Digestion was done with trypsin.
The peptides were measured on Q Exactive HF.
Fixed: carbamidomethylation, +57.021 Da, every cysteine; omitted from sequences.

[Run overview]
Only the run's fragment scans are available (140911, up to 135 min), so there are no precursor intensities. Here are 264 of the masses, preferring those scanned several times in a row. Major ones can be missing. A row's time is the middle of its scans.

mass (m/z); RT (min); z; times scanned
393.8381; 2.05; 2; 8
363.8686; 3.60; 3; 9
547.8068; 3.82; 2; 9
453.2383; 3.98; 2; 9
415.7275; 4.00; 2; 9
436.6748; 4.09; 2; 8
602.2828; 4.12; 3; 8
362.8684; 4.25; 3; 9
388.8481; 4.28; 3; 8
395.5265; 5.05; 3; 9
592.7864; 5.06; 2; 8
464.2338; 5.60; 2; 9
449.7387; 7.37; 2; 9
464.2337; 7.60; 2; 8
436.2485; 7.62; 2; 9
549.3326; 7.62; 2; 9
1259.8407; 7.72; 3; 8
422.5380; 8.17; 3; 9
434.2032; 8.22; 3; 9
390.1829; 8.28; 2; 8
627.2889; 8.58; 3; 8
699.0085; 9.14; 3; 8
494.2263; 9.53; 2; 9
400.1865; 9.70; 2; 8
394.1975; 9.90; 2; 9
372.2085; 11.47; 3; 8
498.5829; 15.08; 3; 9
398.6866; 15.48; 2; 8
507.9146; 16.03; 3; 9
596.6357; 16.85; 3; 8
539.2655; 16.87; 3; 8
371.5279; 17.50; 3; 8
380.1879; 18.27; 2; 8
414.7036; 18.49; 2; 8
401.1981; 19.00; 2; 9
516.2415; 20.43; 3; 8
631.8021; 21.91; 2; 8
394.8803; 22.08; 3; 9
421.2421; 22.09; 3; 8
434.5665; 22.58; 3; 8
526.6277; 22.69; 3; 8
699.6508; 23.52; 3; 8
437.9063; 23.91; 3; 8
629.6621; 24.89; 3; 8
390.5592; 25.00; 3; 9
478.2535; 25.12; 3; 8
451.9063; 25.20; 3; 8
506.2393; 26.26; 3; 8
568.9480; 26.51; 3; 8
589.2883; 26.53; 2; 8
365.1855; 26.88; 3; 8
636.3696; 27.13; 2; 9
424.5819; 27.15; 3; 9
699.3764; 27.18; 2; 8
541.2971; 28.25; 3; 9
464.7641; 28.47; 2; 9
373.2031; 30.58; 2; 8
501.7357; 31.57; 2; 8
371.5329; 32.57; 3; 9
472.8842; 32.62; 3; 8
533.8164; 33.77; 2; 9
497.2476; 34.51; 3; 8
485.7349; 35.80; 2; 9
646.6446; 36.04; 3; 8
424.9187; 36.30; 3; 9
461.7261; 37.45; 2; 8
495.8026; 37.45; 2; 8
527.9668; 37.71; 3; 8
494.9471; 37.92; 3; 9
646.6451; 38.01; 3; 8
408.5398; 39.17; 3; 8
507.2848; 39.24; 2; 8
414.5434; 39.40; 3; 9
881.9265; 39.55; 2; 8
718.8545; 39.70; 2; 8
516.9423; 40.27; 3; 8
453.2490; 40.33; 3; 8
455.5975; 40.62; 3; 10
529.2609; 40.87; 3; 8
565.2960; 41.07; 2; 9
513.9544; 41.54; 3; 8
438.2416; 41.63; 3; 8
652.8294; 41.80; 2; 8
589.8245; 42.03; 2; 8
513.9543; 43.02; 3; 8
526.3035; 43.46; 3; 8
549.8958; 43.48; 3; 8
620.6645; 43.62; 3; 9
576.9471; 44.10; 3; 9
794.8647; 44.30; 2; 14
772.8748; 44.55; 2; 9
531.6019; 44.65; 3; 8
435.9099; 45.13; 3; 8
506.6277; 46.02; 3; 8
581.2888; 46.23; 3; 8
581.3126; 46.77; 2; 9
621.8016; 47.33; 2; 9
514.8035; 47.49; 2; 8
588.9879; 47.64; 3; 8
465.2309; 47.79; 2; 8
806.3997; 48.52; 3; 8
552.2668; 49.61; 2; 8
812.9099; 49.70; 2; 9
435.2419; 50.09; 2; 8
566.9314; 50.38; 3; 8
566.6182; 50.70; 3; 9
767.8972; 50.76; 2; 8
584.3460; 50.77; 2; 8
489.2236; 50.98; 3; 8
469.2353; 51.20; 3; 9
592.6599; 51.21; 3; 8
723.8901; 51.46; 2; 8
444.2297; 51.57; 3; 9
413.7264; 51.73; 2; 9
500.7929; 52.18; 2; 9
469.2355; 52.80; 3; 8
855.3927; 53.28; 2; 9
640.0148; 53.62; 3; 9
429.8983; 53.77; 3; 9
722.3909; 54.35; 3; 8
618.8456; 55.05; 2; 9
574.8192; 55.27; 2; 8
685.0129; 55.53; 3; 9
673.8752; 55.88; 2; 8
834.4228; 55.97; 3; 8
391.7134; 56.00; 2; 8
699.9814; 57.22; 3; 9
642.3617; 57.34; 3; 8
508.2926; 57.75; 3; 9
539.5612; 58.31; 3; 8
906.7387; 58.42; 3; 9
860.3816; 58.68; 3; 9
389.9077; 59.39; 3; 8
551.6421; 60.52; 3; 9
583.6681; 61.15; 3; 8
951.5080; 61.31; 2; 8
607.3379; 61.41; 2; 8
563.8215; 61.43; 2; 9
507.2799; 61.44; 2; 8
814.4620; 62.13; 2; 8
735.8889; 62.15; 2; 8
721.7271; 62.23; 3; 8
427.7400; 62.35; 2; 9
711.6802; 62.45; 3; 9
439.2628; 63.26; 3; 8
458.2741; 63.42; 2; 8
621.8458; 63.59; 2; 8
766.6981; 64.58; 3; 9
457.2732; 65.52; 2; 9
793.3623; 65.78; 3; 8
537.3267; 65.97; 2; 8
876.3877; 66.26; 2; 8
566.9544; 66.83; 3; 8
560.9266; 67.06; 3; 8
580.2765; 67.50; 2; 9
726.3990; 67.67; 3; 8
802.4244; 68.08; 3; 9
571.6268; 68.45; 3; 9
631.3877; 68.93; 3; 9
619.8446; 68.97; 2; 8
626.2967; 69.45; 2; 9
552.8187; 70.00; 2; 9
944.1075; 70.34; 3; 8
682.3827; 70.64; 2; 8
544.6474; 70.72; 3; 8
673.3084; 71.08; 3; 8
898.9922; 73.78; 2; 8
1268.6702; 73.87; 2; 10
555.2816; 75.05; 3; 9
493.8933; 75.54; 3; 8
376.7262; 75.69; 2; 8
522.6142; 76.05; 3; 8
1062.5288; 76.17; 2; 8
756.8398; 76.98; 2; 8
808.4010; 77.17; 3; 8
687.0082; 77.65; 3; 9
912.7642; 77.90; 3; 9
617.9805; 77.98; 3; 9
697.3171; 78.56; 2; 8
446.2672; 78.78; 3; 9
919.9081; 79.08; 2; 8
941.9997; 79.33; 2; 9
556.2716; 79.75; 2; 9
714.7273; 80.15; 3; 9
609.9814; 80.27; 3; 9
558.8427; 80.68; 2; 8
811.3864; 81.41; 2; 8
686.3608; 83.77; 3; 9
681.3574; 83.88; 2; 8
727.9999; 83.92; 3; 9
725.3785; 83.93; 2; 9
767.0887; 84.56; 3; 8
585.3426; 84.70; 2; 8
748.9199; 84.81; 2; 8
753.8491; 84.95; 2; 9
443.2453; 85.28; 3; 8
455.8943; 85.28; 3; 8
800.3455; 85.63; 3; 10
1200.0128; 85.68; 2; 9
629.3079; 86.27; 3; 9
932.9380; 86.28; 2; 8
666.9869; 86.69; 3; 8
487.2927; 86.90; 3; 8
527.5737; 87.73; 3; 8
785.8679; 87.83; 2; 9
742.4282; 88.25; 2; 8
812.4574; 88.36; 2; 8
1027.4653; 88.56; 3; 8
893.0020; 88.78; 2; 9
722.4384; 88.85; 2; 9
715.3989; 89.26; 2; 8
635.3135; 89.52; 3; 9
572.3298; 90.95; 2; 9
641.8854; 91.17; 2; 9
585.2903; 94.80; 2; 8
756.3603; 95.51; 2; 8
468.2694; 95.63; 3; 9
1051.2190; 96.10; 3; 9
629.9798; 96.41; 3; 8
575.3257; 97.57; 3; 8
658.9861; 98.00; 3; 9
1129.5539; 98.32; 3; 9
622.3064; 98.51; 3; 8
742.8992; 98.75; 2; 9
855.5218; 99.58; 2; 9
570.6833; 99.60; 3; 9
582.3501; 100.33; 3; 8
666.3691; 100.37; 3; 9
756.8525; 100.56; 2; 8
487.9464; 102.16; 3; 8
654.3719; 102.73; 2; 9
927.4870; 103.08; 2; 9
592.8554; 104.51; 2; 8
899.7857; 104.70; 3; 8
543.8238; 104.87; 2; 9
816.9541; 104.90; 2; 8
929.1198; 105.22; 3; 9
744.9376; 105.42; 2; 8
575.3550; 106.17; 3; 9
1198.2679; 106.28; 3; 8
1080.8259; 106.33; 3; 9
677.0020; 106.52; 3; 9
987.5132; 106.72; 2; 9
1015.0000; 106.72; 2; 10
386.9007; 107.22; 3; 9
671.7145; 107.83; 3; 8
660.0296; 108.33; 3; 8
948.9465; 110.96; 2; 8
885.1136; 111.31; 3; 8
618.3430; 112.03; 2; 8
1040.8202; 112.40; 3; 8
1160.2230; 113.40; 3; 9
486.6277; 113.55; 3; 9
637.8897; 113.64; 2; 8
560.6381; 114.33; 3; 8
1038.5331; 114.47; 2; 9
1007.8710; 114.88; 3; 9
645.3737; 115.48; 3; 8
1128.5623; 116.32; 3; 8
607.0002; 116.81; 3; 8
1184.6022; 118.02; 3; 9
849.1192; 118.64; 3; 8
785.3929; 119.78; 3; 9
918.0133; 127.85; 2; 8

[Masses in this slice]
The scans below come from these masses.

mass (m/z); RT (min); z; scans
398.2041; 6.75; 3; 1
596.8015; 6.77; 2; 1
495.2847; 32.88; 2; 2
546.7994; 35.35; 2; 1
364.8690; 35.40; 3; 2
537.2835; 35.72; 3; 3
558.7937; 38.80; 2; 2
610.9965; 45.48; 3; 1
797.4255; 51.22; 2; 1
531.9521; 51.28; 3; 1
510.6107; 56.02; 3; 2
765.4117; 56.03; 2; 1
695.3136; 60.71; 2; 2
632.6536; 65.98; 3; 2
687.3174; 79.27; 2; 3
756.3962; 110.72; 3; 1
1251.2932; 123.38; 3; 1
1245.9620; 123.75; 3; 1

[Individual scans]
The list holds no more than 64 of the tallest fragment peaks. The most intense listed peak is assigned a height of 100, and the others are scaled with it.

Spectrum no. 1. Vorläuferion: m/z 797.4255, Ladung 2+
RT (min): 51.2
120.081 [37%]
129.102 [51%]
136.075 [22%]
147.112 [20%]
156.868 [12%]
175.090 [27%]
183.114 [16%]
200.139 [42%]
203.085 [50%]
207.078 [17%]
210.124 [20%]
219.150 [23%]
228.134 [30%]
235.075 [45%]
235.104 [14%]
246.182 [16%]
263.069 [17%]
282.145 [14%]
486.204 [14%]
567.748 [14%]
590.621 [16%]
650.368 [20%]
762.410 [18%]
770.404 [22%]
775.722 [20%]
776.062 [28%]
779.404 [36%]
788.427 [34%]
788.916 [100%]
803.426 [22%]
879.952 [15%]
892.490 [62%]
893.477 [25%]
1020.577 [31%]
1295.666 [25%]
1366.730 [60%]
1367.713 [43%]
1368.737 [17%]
Candidate sequences:
1. QVAGSMKLELAQYR: probable, 90%
Marked peaks: 650.37 y5, 779.40 y6 +E, 892.49 y7 +L, 1020.58 y8 +K, 1295.67 y11 +GSM, 1366.73 y12 +A, 228.13 b2 +QV, 210.12 b2-H2O, 282.15 b3-NH3, 200.14 a2, 788.43 precursor-H2O++, 788.92 precursor-NH3++, 136.08 Imm-Y

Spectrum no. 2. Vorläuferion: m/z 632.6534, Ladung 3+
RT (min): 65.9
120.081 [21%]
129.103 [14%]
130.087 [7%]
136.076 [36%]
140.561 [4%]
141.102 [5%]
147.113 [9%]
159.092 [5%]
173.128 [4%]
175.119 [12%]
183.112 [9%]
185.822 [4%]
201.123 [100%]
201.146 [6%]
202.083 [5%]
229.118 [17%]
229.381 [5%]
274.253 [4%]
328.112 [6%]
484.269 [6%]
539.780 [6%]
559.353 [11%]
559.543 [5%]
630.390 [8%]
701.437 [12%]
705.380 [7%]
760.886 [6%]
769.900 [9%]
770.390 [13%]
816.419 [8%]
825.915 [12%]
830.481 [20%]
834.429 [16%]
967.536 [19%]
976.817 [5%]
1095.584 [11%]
Candidate sequences:
1. DLEESNIQHEAALASLR: secure, 99%
Marked peaks: 175.12 y1 +R, 559.35 y5, 630.39 y6 +A, 701.44 y7 +A, 830.48 y8 +E, 967.54 y9 +H, 484.27 y9++, 1095.58 y10 +Q, 705.38 y13++ +SNI, 769.90 y14++ +E, 834.43 y15++ +E, 229.12 b2 +DL, 539.78 y10-NH3++, 760.89 y14-H2O++, 825.92 y15-NH3++, 201.12 a2, 202.08 SN internal

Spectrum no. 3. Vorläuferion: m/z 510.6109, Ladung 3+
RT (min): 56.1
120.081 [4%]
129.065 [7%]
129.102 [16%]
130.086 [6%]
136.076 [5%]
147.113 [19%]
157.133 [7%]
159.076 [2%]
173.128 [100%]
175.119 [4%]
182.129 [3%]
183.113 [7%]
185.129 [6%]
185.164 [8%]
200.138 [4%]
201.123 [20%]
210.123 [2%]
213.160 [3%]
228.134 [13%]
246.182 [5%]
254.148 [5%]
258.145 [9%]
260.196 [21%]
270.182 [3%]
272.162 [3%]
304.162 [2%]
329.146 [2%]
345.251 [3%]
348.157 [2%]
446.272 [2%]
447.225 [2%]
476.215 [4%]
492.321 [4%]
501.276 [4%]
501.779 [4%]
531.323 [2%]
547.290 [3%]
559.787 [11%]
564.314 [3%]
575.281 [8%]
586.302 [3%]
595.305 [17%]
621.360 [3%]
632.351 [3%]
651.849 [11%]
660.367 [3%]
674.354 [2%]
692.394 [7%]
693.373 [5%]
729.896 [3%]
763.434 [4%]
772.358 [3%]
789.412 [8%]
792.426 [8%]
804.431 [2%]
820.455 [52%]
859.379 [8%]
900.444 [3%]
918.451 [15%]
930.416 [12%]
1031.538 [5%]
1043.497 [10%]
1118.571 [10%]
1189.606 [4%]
Candidate sequences:
1. AGVLASLEEERDIK: secure, 99%
Marked peaks: 147.11 y1 +K, 260.20 y2 +I, 531.32 y4 +RD, 660.37 y5 +E, 789.41 y6 +E, 918.45 y7 +E, 1031.54 y8 +L, 1118.57 y9 +S, 559.79 y9++, 1189.61 y10 +A, 595.31 y10++, 651.85 y11++ +L, 729.90 y13++ +GV, 129.07 b2 +AG, 228.13 b3 +V, 129.10 y1-H2O, 130.09 y1-NH3, 900.44 y7-H2O, 586.30 y10-H2O++, 210.12 b3-H2O, 200.14 a3, 254.15 LAS-H2O internal, 270.18 GVL internal, 272.16 LAS internal

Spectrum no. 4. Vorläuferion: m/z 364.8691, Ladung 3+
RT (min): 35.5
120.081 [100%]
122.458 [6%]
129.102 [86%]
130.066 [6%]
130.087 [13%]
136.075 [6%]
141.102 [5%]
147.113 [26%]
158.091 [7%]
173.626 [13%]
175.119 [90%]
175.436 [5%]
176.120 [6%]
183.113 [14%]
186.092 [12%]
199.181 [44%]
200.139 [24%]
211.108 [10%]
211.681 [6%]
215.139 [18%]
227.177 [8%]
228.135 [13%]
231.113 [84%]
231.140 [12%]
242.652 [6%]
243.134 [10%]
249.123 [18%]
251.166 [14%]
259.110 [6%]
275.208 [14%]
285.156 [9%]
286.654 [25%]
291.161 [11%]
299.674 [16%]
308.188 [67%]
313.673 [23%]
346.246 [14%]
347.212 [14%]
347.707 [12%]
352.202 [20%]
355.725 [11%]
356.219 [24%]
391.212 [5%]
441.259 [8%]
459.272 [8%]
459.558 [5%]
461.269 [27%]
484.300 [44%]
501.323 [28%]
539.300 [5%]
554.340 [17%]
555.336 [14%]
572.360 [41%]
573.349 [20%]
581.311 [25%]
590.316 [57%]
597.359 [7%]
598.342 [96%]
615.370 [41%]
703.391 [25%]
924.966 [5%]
Candidate sequences:
1. EFLLEDAKK: secure, 99%
Marked peaks: 147.11 y1 +K, 275.21 y2 +K, 346.25 y3 +A, 173.63 y3++, 461.27 y4 +D, 231.14 y4++, 590.32 y5 +E, 703.39 y6 +L, 352.20 y6++, 129.10 y1-H2O, 130.09 y1-NH3, 286.65 y5-H2O++, 259.11 b2-H2O, 249.12 a2, 356.22 LLE internal, 120.08 Imm-F

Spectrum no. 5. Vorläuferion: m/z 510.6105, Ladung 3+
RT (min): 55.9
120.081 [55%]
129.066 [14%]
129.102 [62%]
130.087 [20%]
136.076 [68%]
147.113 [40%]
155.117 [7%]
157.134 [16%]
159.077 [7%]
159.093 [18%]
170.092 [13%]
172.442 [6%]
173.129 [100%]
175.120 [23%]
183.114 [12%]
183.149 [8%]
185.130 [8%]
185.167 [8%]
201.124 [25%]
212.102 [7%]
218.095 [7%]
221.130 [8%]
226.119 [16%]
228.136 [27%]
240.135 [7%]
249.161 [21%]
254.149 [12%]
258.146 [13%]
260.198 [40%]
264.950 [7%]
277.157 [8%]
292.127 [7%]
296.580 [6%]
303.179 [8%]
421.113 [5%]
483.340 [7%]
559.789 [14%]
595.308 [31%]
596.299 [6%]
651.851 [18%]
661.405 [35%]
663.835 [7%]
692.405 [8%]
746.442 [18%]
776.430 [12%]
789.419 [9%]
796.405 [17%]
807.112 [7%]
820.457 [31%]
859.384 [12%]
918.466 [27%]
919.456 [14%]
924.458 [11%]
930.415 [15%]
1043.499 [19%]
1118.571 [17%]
Same precursor as scan 3 and at about the same time. The peaks in common include that scan's b3, y1, y2, y6, y9, y9++, y10++ and y11++.
Candidate sequences:
1. AGVLASLEEERDIK: secure, 99%
Marked peaks: 147.11 y1 +K, 260.20 y2 +I, 789.42 y6, 1118.57 y9 +SLE, 559.79 y9++, 595.31 y10++ +A, 651.85 y11++ +L, 129.07 b2 +AG, 228.14 b3 +V, 129.10 y1-H2O, 130.09 y1-NH3

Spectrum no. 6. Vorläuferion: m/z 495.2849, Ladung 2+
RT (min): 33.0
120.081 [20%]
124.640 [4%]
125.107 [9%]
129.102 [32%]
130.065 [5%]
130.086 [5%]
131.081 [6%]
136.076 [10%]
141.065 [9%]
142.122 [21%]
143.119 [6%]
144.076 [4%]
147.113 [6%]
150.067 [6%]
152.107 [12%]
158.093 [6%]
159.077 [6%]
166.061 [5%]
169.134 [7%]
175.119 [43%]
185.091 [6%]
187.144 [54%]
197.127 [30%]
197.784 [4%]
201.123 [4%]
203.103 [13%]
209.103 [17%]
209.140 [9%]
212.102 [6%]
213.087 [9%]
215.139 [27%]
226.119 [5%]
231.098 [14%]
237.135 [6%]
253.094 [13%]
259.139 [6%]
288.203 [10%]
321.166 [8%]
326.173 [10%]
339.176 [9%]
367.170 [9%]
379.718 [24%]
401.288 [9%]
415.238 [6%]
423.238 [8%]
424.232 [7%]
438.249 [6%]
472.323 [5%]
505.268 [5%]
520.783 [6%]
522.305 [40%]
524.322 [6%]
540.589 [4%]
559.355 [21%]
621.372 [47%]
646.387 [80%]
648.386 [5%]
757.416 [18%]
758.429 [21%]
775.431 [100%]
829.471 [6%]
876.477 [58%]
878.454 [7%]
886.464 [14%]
Candidate sequences:
1. LTESSAIIR: secure, 99%
Marked peaks: 175.12 y1 +R, 288.20 y2 +I, 401.29 y3 +I, 472.32 y4 +A, 559.36 y5 +S, 646.39 y6 +S, 775.43 y7 +E, 876.48 y8 +T, 215.14 b2 +LT, 158.09 y1-NH3, 757.42 y7-H2O, 197.13 b2-H2O, 326.17 b3-H2O, 187.14 a2, 131.08 SA-CO internal, 141.07 SA-H2O internal, 159.08 SA internal, 203.10 TE-CO internal, 213.09 TE-H2O internal, 231.10 TE internal

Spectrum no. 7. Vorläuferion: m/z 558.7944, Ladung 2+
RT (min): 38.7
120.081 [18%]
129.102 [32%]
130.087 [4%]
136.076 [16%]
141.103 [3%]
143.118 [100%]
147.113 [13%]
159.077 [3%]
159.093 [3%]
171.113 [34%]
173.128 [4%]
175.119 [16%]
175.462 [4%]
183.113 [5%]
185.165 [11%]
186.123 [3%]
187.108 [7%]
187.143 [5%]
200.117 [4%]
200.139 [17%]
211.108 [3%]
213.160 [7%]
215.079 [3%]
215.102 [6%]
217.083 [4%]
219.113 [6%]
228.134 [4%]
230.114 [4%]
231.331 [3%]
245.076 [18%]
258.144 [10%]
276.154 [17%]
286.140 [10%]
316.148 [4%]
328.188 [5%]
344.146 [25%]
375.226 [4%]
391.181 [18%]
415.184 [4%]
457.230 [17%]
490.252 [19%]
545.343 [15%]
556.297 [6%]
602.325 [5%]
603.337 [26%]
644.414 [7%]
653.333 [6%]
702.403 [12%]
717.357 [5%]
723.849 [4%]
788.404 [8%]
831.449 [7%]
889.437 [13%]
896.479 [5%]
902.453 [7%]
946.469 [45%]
Candidate sequences:
1. AVDEVLVDEK: secure, 99%
Marked peaks: 147.11 y1 +K, 276.15 y2 +E, 391.18 y3 +D, 490.25 y4 +V, 603.34 y5 +L, 702.40 y6 +V, 831.45 y7 +E, 946.47 y8 +D, 171.11 b2 +AV, 286.14 b3 +D, 415.18 b4 +E, 129.10 y1-H2O, 130.09 y1-NH3, 143.12 a2, 258.14 a3, 185.17 VL-CO internal, 187.11 VD-CO internal, 213.16 VL internal, 215.10 VD internal, 217.08 DE-CO internal, 245.08 DE internal, 328.19 LVD internal, 344.15 VDE internal, 457.23 DEVL internal

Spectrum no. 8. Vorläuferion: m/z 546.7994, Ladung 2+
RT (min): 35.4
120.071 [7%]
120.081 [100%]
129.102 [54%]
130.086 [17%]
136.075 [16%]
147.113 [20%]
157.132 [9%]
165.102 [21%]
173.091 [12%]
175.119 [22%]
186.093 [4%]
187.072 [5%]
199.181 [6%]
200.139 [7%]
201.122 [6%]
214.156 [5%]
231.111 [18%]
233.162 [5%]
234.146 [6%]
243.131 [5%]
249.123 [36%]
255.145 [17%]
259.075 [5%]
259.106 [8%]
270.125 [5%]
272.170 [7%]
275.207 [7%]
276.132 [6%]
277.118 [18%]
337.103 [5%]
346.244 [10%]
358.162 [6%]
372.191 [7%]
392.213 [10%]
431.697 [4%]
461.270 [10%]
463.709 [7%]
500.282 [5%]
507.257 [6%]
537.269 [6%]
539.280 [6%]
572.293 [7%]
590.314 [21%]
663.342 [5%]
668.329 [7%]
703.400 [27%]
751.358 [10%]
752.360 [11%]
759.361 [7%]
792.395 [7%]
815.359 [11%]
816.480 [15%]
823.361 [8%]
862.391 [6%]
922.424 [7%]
Same neutral mass as scan 4, in a different charge state and at about the same time. Shared peaks include that scan's y1, y2, y3, y4, y5 and y6.
Candidate sequences:
1. EFLLEDAKK: secure, 99%
Marked peaks: 147.11 y1 +K, 275.21 y2 +K, 346.24 y3 +A, 461.27 y4 +D, 590.31 y5 +E, 703.40 y6 +L, 816.48 y7 +L, 277.12 b2 +EF, 129.10 y1-H2O, 130.09 y1-NH3, 259.11 b2-H2O, 372.19 b3-H2O, 249.12 a2, 187.07 DA internal, 200.14 AK internal, 243.13 LE internal, 358.16 LED internal, 120.08 Imm-F
Probably mixed in: FQM[+15.9949]EFTGSK, charge 2, m/z 545.75; its peaks: 234.15 y2, 276.13 b2, 392.21 y4, 539.28 y5, 668.33 y6, 815.36 y7

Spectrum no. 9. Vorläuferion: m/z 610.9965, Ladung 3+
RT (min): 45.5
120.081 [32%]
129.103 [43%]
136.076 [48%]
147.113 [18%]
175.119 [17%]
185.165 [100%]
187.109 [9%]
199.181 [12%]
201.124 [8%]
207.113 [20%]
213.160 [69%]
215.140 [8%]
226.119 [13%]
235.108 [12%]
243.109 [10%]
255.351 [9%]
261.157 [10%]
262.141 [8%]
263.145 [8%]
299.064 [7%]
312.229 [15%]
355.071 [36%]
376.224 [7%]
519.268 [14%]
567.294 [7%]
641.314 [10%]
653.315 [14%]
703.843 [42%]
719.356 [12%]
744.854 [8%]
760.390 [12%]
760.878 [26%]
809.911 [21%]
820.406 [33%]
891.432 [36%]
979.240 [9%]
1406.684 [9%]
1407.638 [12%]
Candidate sequences:
1. VIVITGDNKATAEAICR: secure, 99%
Marked peaks: 175.12 y1 +R, 519.27 y4 +AIC, 719.36 y6 +AE, 820.41 y7 +T, 891.43 y8 +A, 567.29 y10++ +NK, 653.32 y12++ +GD, 1406.68 y13 +T, 703.84 y13++, 760.39 y14++ +I, 809.91 y15++ +V, 213.16 b2 +VI, 312.23 b3 +V, 185.17 a2, 215.14 IT internal

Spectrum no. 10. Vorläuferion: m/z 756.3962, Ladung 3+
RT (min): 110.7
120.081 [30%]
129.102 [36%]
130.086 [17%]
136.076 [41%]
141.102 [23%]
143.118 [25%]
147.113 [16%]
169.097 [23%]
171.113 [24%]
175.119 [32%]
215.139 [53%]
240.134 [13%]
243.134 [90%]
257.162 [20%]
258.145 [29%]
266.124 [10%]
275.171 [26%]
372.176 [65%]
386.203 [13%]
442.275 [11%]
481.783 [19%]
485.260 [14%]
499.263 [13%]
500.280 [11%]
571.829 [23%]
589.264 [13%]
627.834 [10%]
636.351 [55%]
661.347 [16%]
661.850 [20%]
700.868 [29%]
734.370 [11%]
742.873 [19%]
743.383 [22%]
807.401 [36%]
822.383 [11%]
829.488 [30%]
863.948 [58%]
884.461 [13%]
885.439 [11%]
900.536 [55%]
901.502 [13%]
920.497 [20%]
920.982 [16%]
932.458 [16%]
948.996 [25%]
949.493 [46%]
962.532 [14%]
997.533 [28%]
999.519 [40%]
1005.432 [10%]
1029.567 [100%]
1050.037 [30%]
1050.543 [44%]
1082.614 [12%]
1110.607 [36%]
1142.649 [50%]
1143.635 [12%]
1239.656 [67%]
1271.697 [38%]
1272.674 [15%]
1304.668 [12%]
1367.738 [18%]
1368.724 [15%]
Candidate sequences:
1. APTTGIIEYPFDLEEIRFR: secure, 99%
Marked peaks: 175.12 y1 +R, 962.53 y7, 481.78 y7++, 661.35 y10++ +PFD, 742.87 y11++ +Y, 807.40 y12++ +E, 863.95 y13++ +I, 920.50 y14++ +I, 949.00 y15++ +G, 999.52 y16++ +T, 1050.04 y17++ +T, 169.10 b2 +AP, 1304.67 y10-NH3, 734.37 y11-NH3++, 141.10 a2, 372.18 LEE internal, 485.26 LEEI internal, 120.08 Imm-F, 136.08 Imm-Y, 661.85 y10++ iso1, 949.49 y15++ iso1, 1050.54 y17++ iso1

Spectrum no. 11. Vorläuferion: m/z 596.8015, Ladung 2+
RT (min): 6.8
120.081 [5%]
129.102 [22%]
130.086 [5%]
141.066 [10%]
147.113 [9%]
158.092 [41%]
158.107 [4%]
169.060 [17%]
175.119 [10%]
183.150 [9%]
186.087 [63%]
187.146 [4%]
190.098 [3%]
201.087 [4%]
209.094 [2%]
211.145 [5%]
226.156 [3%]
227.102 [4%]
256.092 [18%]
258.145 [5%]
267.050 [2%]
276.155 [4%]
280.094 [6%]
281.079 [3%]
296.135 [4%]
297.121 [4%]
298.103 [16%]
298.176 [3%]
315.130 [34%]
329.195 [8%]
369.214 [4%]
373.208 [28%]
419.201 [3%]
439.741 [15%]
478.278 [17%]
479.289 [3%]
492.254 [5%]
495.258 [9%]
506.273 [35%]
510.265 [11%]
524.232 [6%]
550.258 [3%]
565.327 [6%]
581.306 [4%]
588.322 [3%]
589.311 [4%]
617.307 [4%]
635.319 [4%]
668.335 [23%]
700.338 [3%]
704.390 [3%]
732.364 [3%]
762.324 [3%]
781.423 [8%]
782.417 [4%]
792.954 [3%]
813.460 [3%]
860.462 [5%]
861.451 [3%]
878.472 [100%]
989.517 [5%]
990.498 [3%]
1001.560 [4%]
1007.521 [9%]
Candidate sequences:
1. NAEPISAHPEK: secure, 99%
Marked peaks: 147.11 y1 +K, 276.16 y2 +E, 373.21 y3 +P, 510.27 y4 +H, 581.31 y5 +A, 668.34 y6 +S, 781.42 y7 +I, 878.47 y8 +P, 439.74 y8++, 1007.52 y9 +E, 186.09 b2 +NA, 315.13 b3 +E, 129.10 y1-H2O, 130.09 y1-NH3, 258.15 y2-H2O, 492.25 y4-H2O, 860.46 y8-H2O, 861.45 y8-NH3, 989.52 y9-H2O, 990.50 y9-NH3, 495.26 y9-H2O++, 169.06 b2-NH3, 297.12 b3-H2O, 298.10 b3-NH3, 158.09 a2, 183.15 PI-CO internal, 201.09 AE internal, 209.09 EP-H2O internal, 211.15 PI internal, 227.10 EP internal, 296.14 SAH internal, 298.18 PIS internal, 369.21 PISA internal, 506.27 PISAH internal

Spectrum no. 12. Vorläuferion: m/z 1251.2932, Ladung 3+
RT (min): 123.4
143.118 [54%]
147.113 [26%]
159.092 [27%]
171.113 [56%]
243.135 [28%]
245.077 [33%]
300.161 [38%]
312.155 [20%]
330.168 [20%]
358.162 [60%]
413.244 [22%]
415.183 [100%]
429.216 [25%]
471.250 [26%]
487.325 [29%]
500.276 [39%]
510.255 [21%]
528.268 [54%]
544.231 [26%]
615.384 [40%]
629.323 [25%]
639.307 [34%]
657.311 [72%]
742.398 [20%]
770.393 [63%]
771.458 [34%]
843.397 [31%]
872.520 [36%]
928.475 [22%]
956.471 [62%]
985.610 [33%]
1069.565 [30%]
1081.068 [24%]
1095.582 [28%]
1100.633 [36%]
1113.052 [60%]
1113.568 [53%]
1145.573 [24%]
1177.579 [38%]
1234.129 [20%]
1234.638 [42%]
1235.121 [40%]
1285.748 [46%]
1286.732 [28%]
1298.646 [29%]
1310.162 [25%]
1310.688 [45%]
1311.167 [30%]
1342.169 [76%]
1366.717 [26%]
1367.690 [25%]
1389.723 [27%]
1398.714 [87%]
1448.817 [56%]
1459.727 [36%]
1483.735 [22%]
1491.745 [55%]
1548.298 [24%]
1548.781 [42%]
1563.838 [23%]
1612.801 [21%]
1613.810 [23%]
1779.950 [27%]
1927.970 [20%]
Candidate sequences:
1. GLEDIELWLSEIEGQLM[+15.9949]SEDYGKDLTGVQNLIK: secure, 99%
Marked peaks: 147.11 y1 +K, 487.33 y4 +NLI, 615.38 y5 +Q, 872.52 y8 +TGV, 985.61 y9 +L, 1100.63 y10 +D, 1285.75 y12 +GK, 1448.82 y13 +Y, 1563.84 y14 +D, 1113.05 y20++, 1177.58 y21++ +E, 1234.13 y22++ +I, 1298.65 y23++ +E, 1342.17 y24++ +S, 1491.75 y26++ +WL, 1548.30 y27++ +L, 1612.80 y28++ +E, 171.11 b2 +GL, 300.16 b3 +E, 415.18 b4 +D, 528.27 b5 +I, 657.31 b6 +E, 770.39 b7 +L, 956.47 b8 +W, 1069.57 b9 +L, 1398.71 b12 +SEI, 1081.07 y20-CH4SO++, 1310.16 y24-CH4SO++, 510.26 b5-H2O, 639.31 b6-H2O, 143.12 a2, 500.28 a5, 742.40 a7, 928.48 a8, 243.14 LE internal, 245.08 ED internal, 312.16 LSE-H2O internal, 330.17 LSE internal, 358.16 LED internal, 429.22 ELW internal, 159.09 Imm-W, 1234.64 y22++ iso1

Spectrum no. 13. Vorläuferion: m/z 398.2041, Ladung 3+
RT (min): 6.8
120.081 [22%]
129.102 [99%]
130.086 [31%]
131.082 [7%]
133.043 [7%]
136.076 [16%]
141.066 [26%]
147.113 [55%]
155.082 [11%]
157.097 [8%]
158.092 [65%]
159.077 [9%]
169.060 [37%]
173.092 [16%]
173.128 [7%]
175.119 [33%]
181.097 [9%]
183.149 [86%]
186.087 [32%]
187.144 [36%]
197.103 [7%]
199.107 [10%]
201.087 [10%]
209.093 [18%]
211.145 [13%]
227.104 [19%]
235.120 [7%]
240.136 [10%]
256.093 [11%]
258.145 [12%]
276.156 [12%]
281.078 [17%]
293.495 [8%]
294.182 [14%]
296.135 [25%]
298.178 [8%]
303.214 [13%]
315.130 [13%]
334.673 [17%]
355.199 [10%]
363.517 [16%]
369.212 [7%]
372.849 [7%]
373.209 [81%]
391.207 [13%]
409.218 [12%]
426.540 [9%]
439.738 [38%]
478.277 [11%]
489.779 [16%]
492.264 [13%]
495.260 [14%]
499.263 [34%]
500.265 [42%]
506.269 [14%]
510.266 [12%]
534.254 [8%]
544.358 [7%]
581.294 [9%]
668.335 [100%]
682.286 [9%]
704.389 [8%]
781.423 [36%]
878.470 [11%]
The same neutral mass as scan 11, in a different charge state and at about the same time. Recurring here: scan 11's y1, y2, y3, y4, y6, y7, y8 and y8++.
Candidate sequences:
1. NAEPISAHPEK: secure, 99%
Marked peaks: 147.11 y1 +K, 276.16 y2 +E, 373.21 y3 +P, 510.27 y4 +H, 668.34 y6 +SA, 334.67 y6++, 781.42 y7 +I, 391.21 y7++, 878.47 y8 +P, 439.74 y8++, 293.50 y8+++, 186.09 b2 +NA, 315.13 b3 +E, 129.10 y1-H2O, 130.09 y1-NH3, 258.15 y2-H2O, 355.20 y3-H2O, 492.26 y4-H2O, 495.26 y9-H2O++, 169.06 b2-NH3, 158.09 a2, 131.08 SA-CO internal, 141.07 SA-H2O internal, 159.08 SA internal, 173.09 AE-CO internal, 183.15 PI-CO internal, 199.11 EP-CO internal, 201.09 AE internal, 209.09 EP-H2O internal, 211.15 PI internal, 227.10 EP internal, 235.12 HP internal, 296.14 SAH internal, 298.18 PIS internal, 369.21 PISA internal, 409.22 ISAH internal, 506.27 PISAH internal

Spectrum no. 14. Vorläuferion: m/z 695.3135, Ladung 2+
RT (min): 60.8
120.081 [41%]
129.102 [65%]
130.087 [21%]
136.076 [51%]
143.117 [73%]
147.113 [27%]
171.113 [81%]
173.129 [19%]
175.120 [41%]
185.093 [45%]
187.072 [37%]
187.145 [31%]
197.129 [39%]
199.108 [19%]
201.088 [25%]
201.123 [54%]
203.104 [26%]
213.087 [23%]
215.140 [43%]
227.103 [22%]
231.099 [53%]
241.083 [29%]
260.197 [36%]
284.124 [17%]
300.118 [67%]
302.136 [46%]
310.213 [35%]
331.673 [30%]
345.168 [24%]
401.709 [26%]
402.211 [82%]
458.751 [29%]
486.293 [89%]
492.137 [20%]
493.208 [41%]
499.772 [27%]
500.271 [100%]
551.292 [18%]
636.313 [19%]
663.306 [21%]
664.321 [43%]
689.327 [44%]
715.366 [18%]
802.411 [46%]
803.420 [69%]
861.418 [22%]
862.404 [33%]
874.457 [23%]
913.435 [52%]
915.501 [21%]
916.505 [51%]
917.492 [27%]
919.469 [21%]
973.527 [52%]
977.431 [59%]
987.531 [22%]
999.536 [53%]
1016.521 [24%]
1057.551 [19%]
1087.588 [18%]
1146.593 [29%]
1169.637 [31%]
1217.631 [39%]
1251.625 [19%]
Candidate sequences:
1. [+42.0106]-AADIDM[+15.9949]NDPELK: secure, 99%
Marked peaks: 147.11 y1 +K, 260.20 y2 +L, 486.29 y4 +PE, 715.37 y6 +ND, 862.40 y7 +M[+15.9949], 977.43 y8 +D, 185.09 b2 +[+42.0106]-AA, 300.12 b3 +D, 129.10 y1-H2O, 130.09 y1-NH3, 913.44 y8-CH4SO

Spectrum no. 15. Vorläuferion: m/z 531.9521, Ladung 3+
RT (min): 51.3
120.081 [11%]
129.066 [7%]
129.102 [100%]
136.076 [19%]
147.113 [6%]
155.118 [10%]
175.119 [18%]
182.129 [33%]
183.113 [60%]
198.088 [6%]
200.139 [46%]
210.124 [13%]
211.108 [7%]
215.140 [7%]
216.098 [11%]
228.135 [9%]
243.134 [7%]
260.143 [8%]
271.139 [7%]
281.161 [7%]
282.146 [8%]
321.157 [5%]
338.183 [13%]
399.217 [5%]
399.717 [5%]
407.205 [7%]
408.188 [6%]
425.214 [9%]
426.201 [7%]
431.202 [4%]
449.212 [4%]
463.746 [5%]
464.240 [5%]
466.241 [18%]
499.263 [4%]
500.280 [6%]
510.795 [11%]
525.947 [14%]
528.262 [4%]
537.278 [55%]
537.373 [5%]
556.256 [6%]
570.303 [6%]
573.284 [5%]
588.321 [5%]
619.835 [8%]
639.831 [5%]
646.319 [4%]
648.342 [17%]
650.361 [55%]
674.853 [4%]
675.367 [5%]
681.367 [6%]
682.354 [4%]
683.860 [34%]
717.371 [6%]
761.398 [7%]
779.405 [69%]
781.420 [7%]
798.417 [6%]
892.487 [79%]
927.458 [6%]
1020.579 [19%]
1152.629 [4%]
Same neutral mass as scan 1, at another charge and at about the same time. Shared peaks include scan 1's b2, y5, y6, y7 and y8.
Candidate sequences:
1. QVAGSMKLELAQYR: secure, 99%
Marked peaks: 175.12 y1 +R, 338.18 y2 +Y, 466.24 y3 +Q, 537.28 y4 +A, 650.36 y5 +L, 779.41 y6 +E, 892.49 y7 +L, 1020.58 y8 +K, 510.80 y8++, 619.84 y10++ +SM, 648.34 y11++ +G, 683.86 y12++ +A, 228.14 b2 +QV, 321.16 y2-NH3, 449.21 y3-NH3, 761.40 y6-H2O, 639.83 y11-NH3++, 674.85 y12-H2O++, 210.12 b2-H2O, 211.11 b2-NH3, 281.16 b3-H2O, 282.15 b3-NH3, 425.21 b5-H2O, 426.20 b5-NH3, 556.26 b6-H2O, 798.42 b8-NH3, 399.22 b8-H2O++, 399.72 b8-NH3++, 927.46 b9-NH3, 463.75 b9-H2O++, 200.14 a2, 525.95 precursor-H2O+++, 129.07 AG internal, 198.09 AGS-H2O internal, 215.14 LE-CO internal, 216.10 AGS internal, 243.13 LE internal, 260.14 MK internal, 136.08 Imm-Y

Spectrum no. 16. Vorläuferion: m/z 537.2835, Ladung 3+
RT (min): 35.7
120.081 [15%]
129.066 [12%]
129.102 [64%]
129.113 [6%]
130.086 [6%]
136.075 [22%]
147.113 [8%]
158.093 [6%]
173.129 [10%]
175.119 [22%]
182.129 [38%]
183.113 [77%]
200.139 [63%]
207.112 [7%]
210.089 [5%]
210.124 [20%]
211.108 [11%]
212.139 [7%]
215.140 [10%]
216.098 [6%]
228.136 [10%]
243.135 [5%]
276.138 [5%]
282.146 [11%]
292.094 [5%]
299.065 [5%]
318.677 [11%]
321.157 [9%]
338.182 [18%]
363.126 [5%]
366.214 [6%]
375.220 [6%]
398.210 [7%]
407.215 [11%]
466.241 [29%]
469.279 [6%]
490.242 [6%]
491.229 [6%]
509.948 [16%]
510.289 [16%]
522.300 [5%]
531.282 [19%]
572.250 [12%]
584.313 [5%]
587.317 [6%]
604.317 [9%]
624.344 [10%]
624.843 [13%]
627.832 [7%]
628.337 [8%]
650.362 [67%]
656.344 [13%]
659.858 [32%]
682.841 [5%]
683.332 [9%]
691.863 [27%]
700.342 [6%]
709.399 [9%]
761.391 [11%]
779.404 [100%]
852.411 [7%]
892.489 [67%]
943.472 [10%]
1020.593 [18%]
Relative to scan 1, this peptide measures about 15.99 Da heavier. Shared peaks include that scan's b2, y5, y6, y7 and y8.
Candidate sequences:
1. QVAGSM[+15.9949]KLELAQYR: secure, 99%
Marked peaks: 175.12 y1 +R, 338.18 y2 +Y, 466.24 y3 +Q, 650.36 y5 +LA, 779.40 y6 +E, 892.49 y7 +L, 1020.59 y8 +K, 584.31 y9++ +M[+15.9949], 627.83 y10++ +S, 656.34 y11++ +G, 691.86 y12++ +A, 228.14 b2 +QV, 158.09 y1-NH3, 321.16 y2-NH3, 761.39 y6-H2O, 624.34 y11-CH4SO++, 659.86 y12-CH4SO++, 210.12 b2-H2O, 211.11 b2-NH3, 282.15 b3-NH3, 572.25 b6-H2O, 700.34 b7-H2O, 407.22 b8-H2O++, 200.14 a2, 531.28 precursor-H2O+++, 129.07 AG internal, 215.14 LE-CO internal, 216.10 AGS internal, 243.14 LE internal, 276.14 M[+15.9949]K internal, 292.09 GSM[+15.9949] internal, 129.11 Imm-R, 136.08 Imm-Y, 624.84 y11-CH4SO++ iso1, 628.34 y10++ iso1

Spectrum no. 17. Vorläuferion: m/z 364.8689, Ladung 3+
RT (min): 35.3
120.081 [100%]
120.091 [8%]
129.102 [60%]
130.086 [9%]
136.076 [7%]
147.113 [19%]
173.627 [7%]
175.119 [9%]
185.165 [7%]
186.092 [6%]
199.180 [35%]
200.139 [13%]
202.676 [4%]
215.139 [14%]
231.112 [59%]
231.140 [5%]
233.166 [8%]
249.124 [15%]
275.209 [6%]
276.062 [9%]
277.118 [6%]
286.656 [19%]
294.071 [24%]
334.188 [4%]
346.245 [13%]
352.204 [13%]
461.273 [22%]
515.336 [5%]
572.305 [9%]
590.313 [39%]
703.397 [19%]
The same precursor as scan 4 and at about the same time. The peaks in common include that scan's y2, y3, y3++, y4, y4++, y5, y6 and y6++.
Candidate sequences:
1. EFLLEDAKK: secure, 99%
Marked peaks: 147.11 y1 +K, 275.21 y2 +K, 346.25 y3 +A, 173.63 y3++, 461.27 y4 +D, 231.14 y4++, 590.31 y5 +E, 703.40 y6 +L, 352.20 y6++, 277.12 b2 +EF, 129.10 y1-H2O, 130.09 y1-NH3, 572.31 y5-H2O, 286.66 y5-H2O++, 249.12 a2, 200.14 AK internal, 120.08 Imm-F

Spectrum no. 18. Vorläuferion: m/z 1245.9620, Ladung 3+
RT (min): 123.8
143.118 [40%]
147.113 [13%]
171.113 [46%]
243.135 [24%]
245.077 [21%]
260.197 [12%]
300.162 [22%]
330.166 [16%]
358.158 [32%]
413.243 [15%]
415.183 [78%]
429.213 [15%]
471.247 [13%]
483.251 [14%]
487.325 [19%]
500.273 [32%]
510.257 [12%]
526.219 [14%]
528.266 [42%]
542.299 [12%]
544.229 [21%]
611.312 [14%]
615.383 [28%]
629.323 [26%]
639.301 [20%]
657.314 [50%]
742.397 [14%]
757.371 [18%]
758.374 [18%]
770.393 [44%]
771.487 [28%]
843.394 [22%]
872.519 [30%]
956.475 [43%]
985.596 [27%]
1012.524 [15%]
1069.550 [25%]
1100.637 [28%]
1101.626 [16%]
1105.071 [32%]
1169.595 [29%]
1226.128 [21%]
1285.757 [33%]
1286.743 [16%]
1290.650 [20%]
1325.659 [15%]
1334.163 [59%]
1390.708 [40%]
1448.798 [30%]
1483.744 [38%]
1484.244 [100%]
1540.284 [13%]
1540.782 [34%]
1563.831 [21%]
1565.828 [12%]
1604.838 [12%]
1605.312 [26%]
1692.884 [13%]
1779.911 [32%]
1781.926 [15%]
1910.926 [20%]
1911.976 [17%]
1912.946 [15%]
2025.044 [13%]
Against scan 12, this peptide measures about 15.99 Da lighter. Recurring here: that scan's y4, y5, y8, y9, y10, y12, y13 and y14. Shifted by that mass, divided by the ion's charge: scan 12's y20++ to 1105.07, y21++ to 1169.60, y22++ to 1226.13, y23++ to 1290.65, y24++ to 1334.16.
Candidate sequences:
1. GLEDIELWLSEIEGQLMSEDYGKDLTGVQNLIK: secure, 99%
Marked peaks: 147.11 y1 +K, 260.20 y2 +I, 487.33 y4 +NL, 615.38 y5 +Q, 872.52 y8 +TGV, 985.60 y9 +L, 1100.64 y10 +D, 1285.76 y12 +GK, 1448.80 y13 +Y, 1563.83 y14 +D, 1692.88 y15 +E, 1779.91 y16 +S, 1012.52 y18++ +LM, 1105.07 y20++ +GQ, 1169.60 y21++ +E, 1226.13 y22++ +I, 1290.65 y23++ +E, 1334.16 y24++ +S, 1390.71 y25++ +L, 1483.74 y26++ +W, 1540.28 y27++ +L, 171.11 b2 +GL, 415.18 b4 +ED, 528.27 b5 +I, 657.31 b6 +E, 770.39 b7 +L, 956.48 b8 +W, 1069.55 b9 +L, 542.30 y10-NH3++, 1325.66 y24-NH3++, 510.26 b5-H2O, 639.30 b6-H2O, 143.12 a2, 500.27 a5, 742.40 a7, 243.14 LE internal, 245.08 ED internal, 330.17 LSE internal, 358.16 LED internal, 429.21 ELW internal, 471.25 LEDI internal, 1484.24 y26++ iso1, 1540.78 y27++ iso1

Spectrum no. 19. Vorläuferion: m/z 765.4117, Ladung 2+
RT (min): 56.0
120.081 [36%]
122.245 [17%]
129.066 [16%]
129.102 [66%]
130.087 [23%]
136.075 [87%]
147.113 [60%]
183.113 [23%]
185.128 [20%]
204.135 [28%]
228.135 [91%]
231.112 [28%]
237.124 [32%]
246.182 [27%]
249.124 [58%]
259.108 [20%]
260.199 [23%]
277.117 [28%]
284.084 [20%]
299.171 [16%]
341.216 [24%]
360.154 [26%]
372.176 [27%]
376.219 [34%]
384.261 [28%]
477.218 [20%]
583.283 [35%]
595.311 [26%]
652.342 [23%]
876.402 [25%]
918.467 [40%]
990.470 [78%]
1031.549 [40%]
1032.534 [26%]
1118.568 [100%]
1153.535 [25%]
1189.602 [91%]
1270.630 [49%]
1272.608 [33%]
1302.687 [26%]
The same neutral mass as scan 5, in a different charge state and at about the same time. The peaks in common include scan 5's b2, b3, y1, y2, y9 and y10++.
Candidate sequences:
1. AGVLASLEEERDIK: secure, 99%
Marked peaks: 147.11 y1 +K, 260.20 y2 +I, 918.47 y7, 1031.55 y8 +L, 1118.57 y9 +S, 1189.60 y10 +A, 595.31 y10++, 1302.69 y11 +L, 129.07 b2 +AG, 228.14 b3 +V, 341.22 b4 +L, 1270.63 b12, 129.10 y1-H2O, 130.09 y1-NH3, 185.13 LA internal, 372.18 LEE internal

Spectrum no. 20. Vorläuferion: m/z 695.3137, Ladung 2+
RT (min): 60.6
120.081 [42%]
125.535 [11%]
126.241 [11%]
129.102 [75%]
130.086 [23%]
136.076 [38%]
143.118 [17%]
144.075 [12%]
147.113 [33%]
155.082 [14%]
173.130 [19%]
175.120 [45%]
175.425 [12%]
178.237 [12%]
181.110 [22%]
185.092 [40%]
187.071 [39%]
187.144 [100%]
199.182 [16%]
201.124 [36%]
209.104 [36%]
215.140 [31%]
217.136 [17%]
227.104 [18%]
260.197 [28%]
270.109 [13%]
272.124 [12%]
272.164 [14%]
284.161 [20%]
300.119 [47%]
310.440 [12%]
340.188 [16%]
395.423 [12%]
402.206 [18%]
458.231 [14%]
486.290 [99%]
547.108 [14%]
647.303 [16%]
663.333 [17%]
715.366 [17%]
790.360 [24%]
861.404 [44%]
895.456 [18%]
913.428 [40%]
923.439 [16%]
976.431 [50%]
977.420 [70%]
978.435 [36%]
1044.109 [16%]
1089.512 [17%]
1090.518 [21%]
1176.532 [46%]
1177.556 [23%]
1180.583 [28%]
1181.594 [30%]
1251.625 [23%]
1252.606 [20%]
Same precursor as scan 14 and at about the same time. Shared peaks include scan 14's b2, b3, y1, y2, y4, y6 and y8.
Candidate sequences:
1. [+42.0106]-AADIDM[+15.9949]NDPELK: secure, 99%
Marked peaks: 147.11 y1 +K, 260.20 y2 +L, 486.29 y4 +PE, 715.37 y6 +ND, 977.42 y8 +DM[+15.9949], 1090.52 y9 +I, 185.09 b2 +[+42.0106]-AA, 300.12 b3 +D, 129.10 y1-H2O, 130.09 y1-NH3, 913.43 y8-CH4SO, 272.12 a3, 340.19 PEL internal

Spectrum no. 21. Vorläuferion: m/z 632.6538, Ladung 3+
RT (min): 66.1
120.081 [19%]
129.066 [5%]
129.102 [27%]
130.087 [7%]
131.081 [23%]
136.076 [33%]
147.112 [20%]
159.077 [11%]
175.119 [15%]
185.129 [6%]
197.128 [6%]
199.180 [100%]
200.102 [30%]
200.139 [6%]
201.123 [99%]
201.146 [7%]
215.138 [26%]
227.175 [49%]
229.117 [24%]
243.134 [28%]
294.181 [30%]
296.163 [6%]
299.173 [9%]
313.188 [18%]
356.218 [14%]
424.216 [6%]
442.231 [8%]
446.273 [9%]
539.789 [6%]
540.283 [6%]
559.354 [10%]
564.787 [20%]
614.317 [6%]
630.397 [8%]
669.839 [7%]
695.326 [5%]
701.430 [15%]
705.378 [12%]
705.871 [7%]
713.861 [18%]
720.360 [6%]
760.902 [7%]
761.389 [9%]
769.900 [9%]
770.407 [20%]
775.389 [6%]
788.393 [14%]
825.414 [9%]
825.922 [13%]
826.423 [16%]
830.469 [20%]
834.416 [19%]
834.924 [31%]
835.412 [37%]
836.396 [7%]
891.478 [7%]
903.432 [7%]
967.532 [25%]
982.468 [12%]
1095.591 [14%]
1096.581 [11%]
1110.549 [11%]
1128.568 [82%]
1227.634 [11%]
The same precursor as scan 2 and at about the same time. The peaks in common include scan 2's y6, y7, y8, y9, y10, y13++, y14++ and y15++.
Candidate sequences:
1. DLEESNIQHEAALASLR: secure, 99%
Marked peaks: 175.12 y1 +R, 446.27 y4 +ASL, 559.35 y5 +L, 630.40 y6 +A, 701.43 y7 +A, 830.47 y8 +E, 967.53 y9 +H, 1095.59 y10 +Q, 705.38 y13++ +SNI, 769.90 y14++ +E, 834.42 y15++ +E, 229.12 b2 +DL, 539.79 y10-NH3++, 760.90 y14-H2O++, 761.39 y14-NH3++, 825.41 y15-H2O++, 201.12 a2, 825.92 y15-H2O++ iso1, 826.42 y15-H2O++ iso2, 834.92 y15++ iso1
Probably mixed in: LLEIAQVPKDHLEDFK, charge 3, m/z 632.35; its peaks: 147.11 y1, 227.18 b2, 294.18 y2, 356.22 b3, 788.39 y6, 1128.57 y9, 1227.63 y10

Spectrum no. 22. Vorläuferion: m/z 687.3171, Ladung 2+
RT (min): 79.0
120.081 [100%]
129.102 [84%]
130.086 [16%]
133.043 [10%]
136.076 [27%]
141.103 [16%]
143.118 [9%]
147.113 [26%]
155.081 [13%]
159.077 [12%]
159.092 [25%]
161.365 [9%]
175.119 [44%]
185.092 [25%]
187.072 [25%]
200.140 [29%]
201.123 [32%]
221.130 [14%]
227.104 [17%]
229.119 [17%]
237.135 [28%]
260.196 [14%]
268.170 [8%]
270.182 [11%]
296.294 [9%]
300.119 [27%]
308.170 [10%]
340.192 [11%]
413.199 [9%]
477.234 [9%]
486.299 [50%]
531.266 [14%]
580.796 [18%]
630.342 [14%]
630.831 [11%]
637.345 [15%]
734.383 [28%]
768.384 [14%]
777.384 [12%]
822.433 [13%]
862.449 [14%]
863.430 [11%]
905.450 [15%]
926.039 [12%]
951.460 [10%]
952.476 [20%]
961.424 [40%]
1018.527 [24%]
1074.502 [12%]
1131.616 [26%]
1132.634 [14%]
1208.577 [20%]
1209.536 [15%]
Against scan 14, the neutral mass is about 15.99 Da lighter. Recurring here: that scan's b2, b3, y1, y2 and y4. Moved by the same mass: scan 14's y8 to 961.42.
Candidate sequences:
1. [+42.0106]-AADIDMNDPELK: secure, 99%
Marked peaks: 147.11 y1 +K, 260.20 y2 +L, 486.30 y4 +PE, 961.42 y8, 1074.50 y9 +I, 185.09 b2 +[+42.0106]-AA, 300.12 b3 +D, 413.20 b4 +I, 129.10 y1-H2O, 130.09 y1-NH3

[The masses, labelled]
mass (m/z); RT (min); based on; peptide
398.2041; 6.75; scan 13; NAEPISAHPEK
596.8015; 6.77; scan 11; NAEPISAHPEK
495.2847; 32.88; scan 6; LTESSAIIR
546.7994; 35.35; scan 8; EFLLEDAKK
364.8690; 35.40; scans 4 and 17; EFLLEDAKK
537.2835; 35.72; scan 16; QVAGSM[+15.9949]KLELAQYR
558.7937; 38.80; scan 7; AVDEVLVDEK
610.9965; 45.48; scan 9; VIVITGDNKATAEAICR
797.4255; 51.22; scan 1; QVAGSMKLELAQYR
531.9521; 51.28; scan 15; QVAGSMKLELAQYR
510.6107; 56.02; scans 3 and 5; AGVLASLEEERDIK
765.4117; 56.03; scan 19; AGVLASLEEERDIK
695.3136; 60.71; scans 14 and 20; [+42.0106]-AADIDM[+15.9949]NDPELK
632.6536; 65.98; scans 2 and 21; DLEESNIQHEAALASLR
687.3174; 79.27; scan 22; [+42.0106]-AADIDMNDPELK
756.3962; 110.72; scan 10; APTTGIIEYPFDLEEIRFR
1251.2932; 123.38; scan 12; GLEDIELWLSEIEGQLM[+15.9949]SEDYGKDLTGVQNLIK
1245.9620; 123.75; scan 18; GLEDIELWLSEIEGQLMSEDYGKDLTGVQNLIK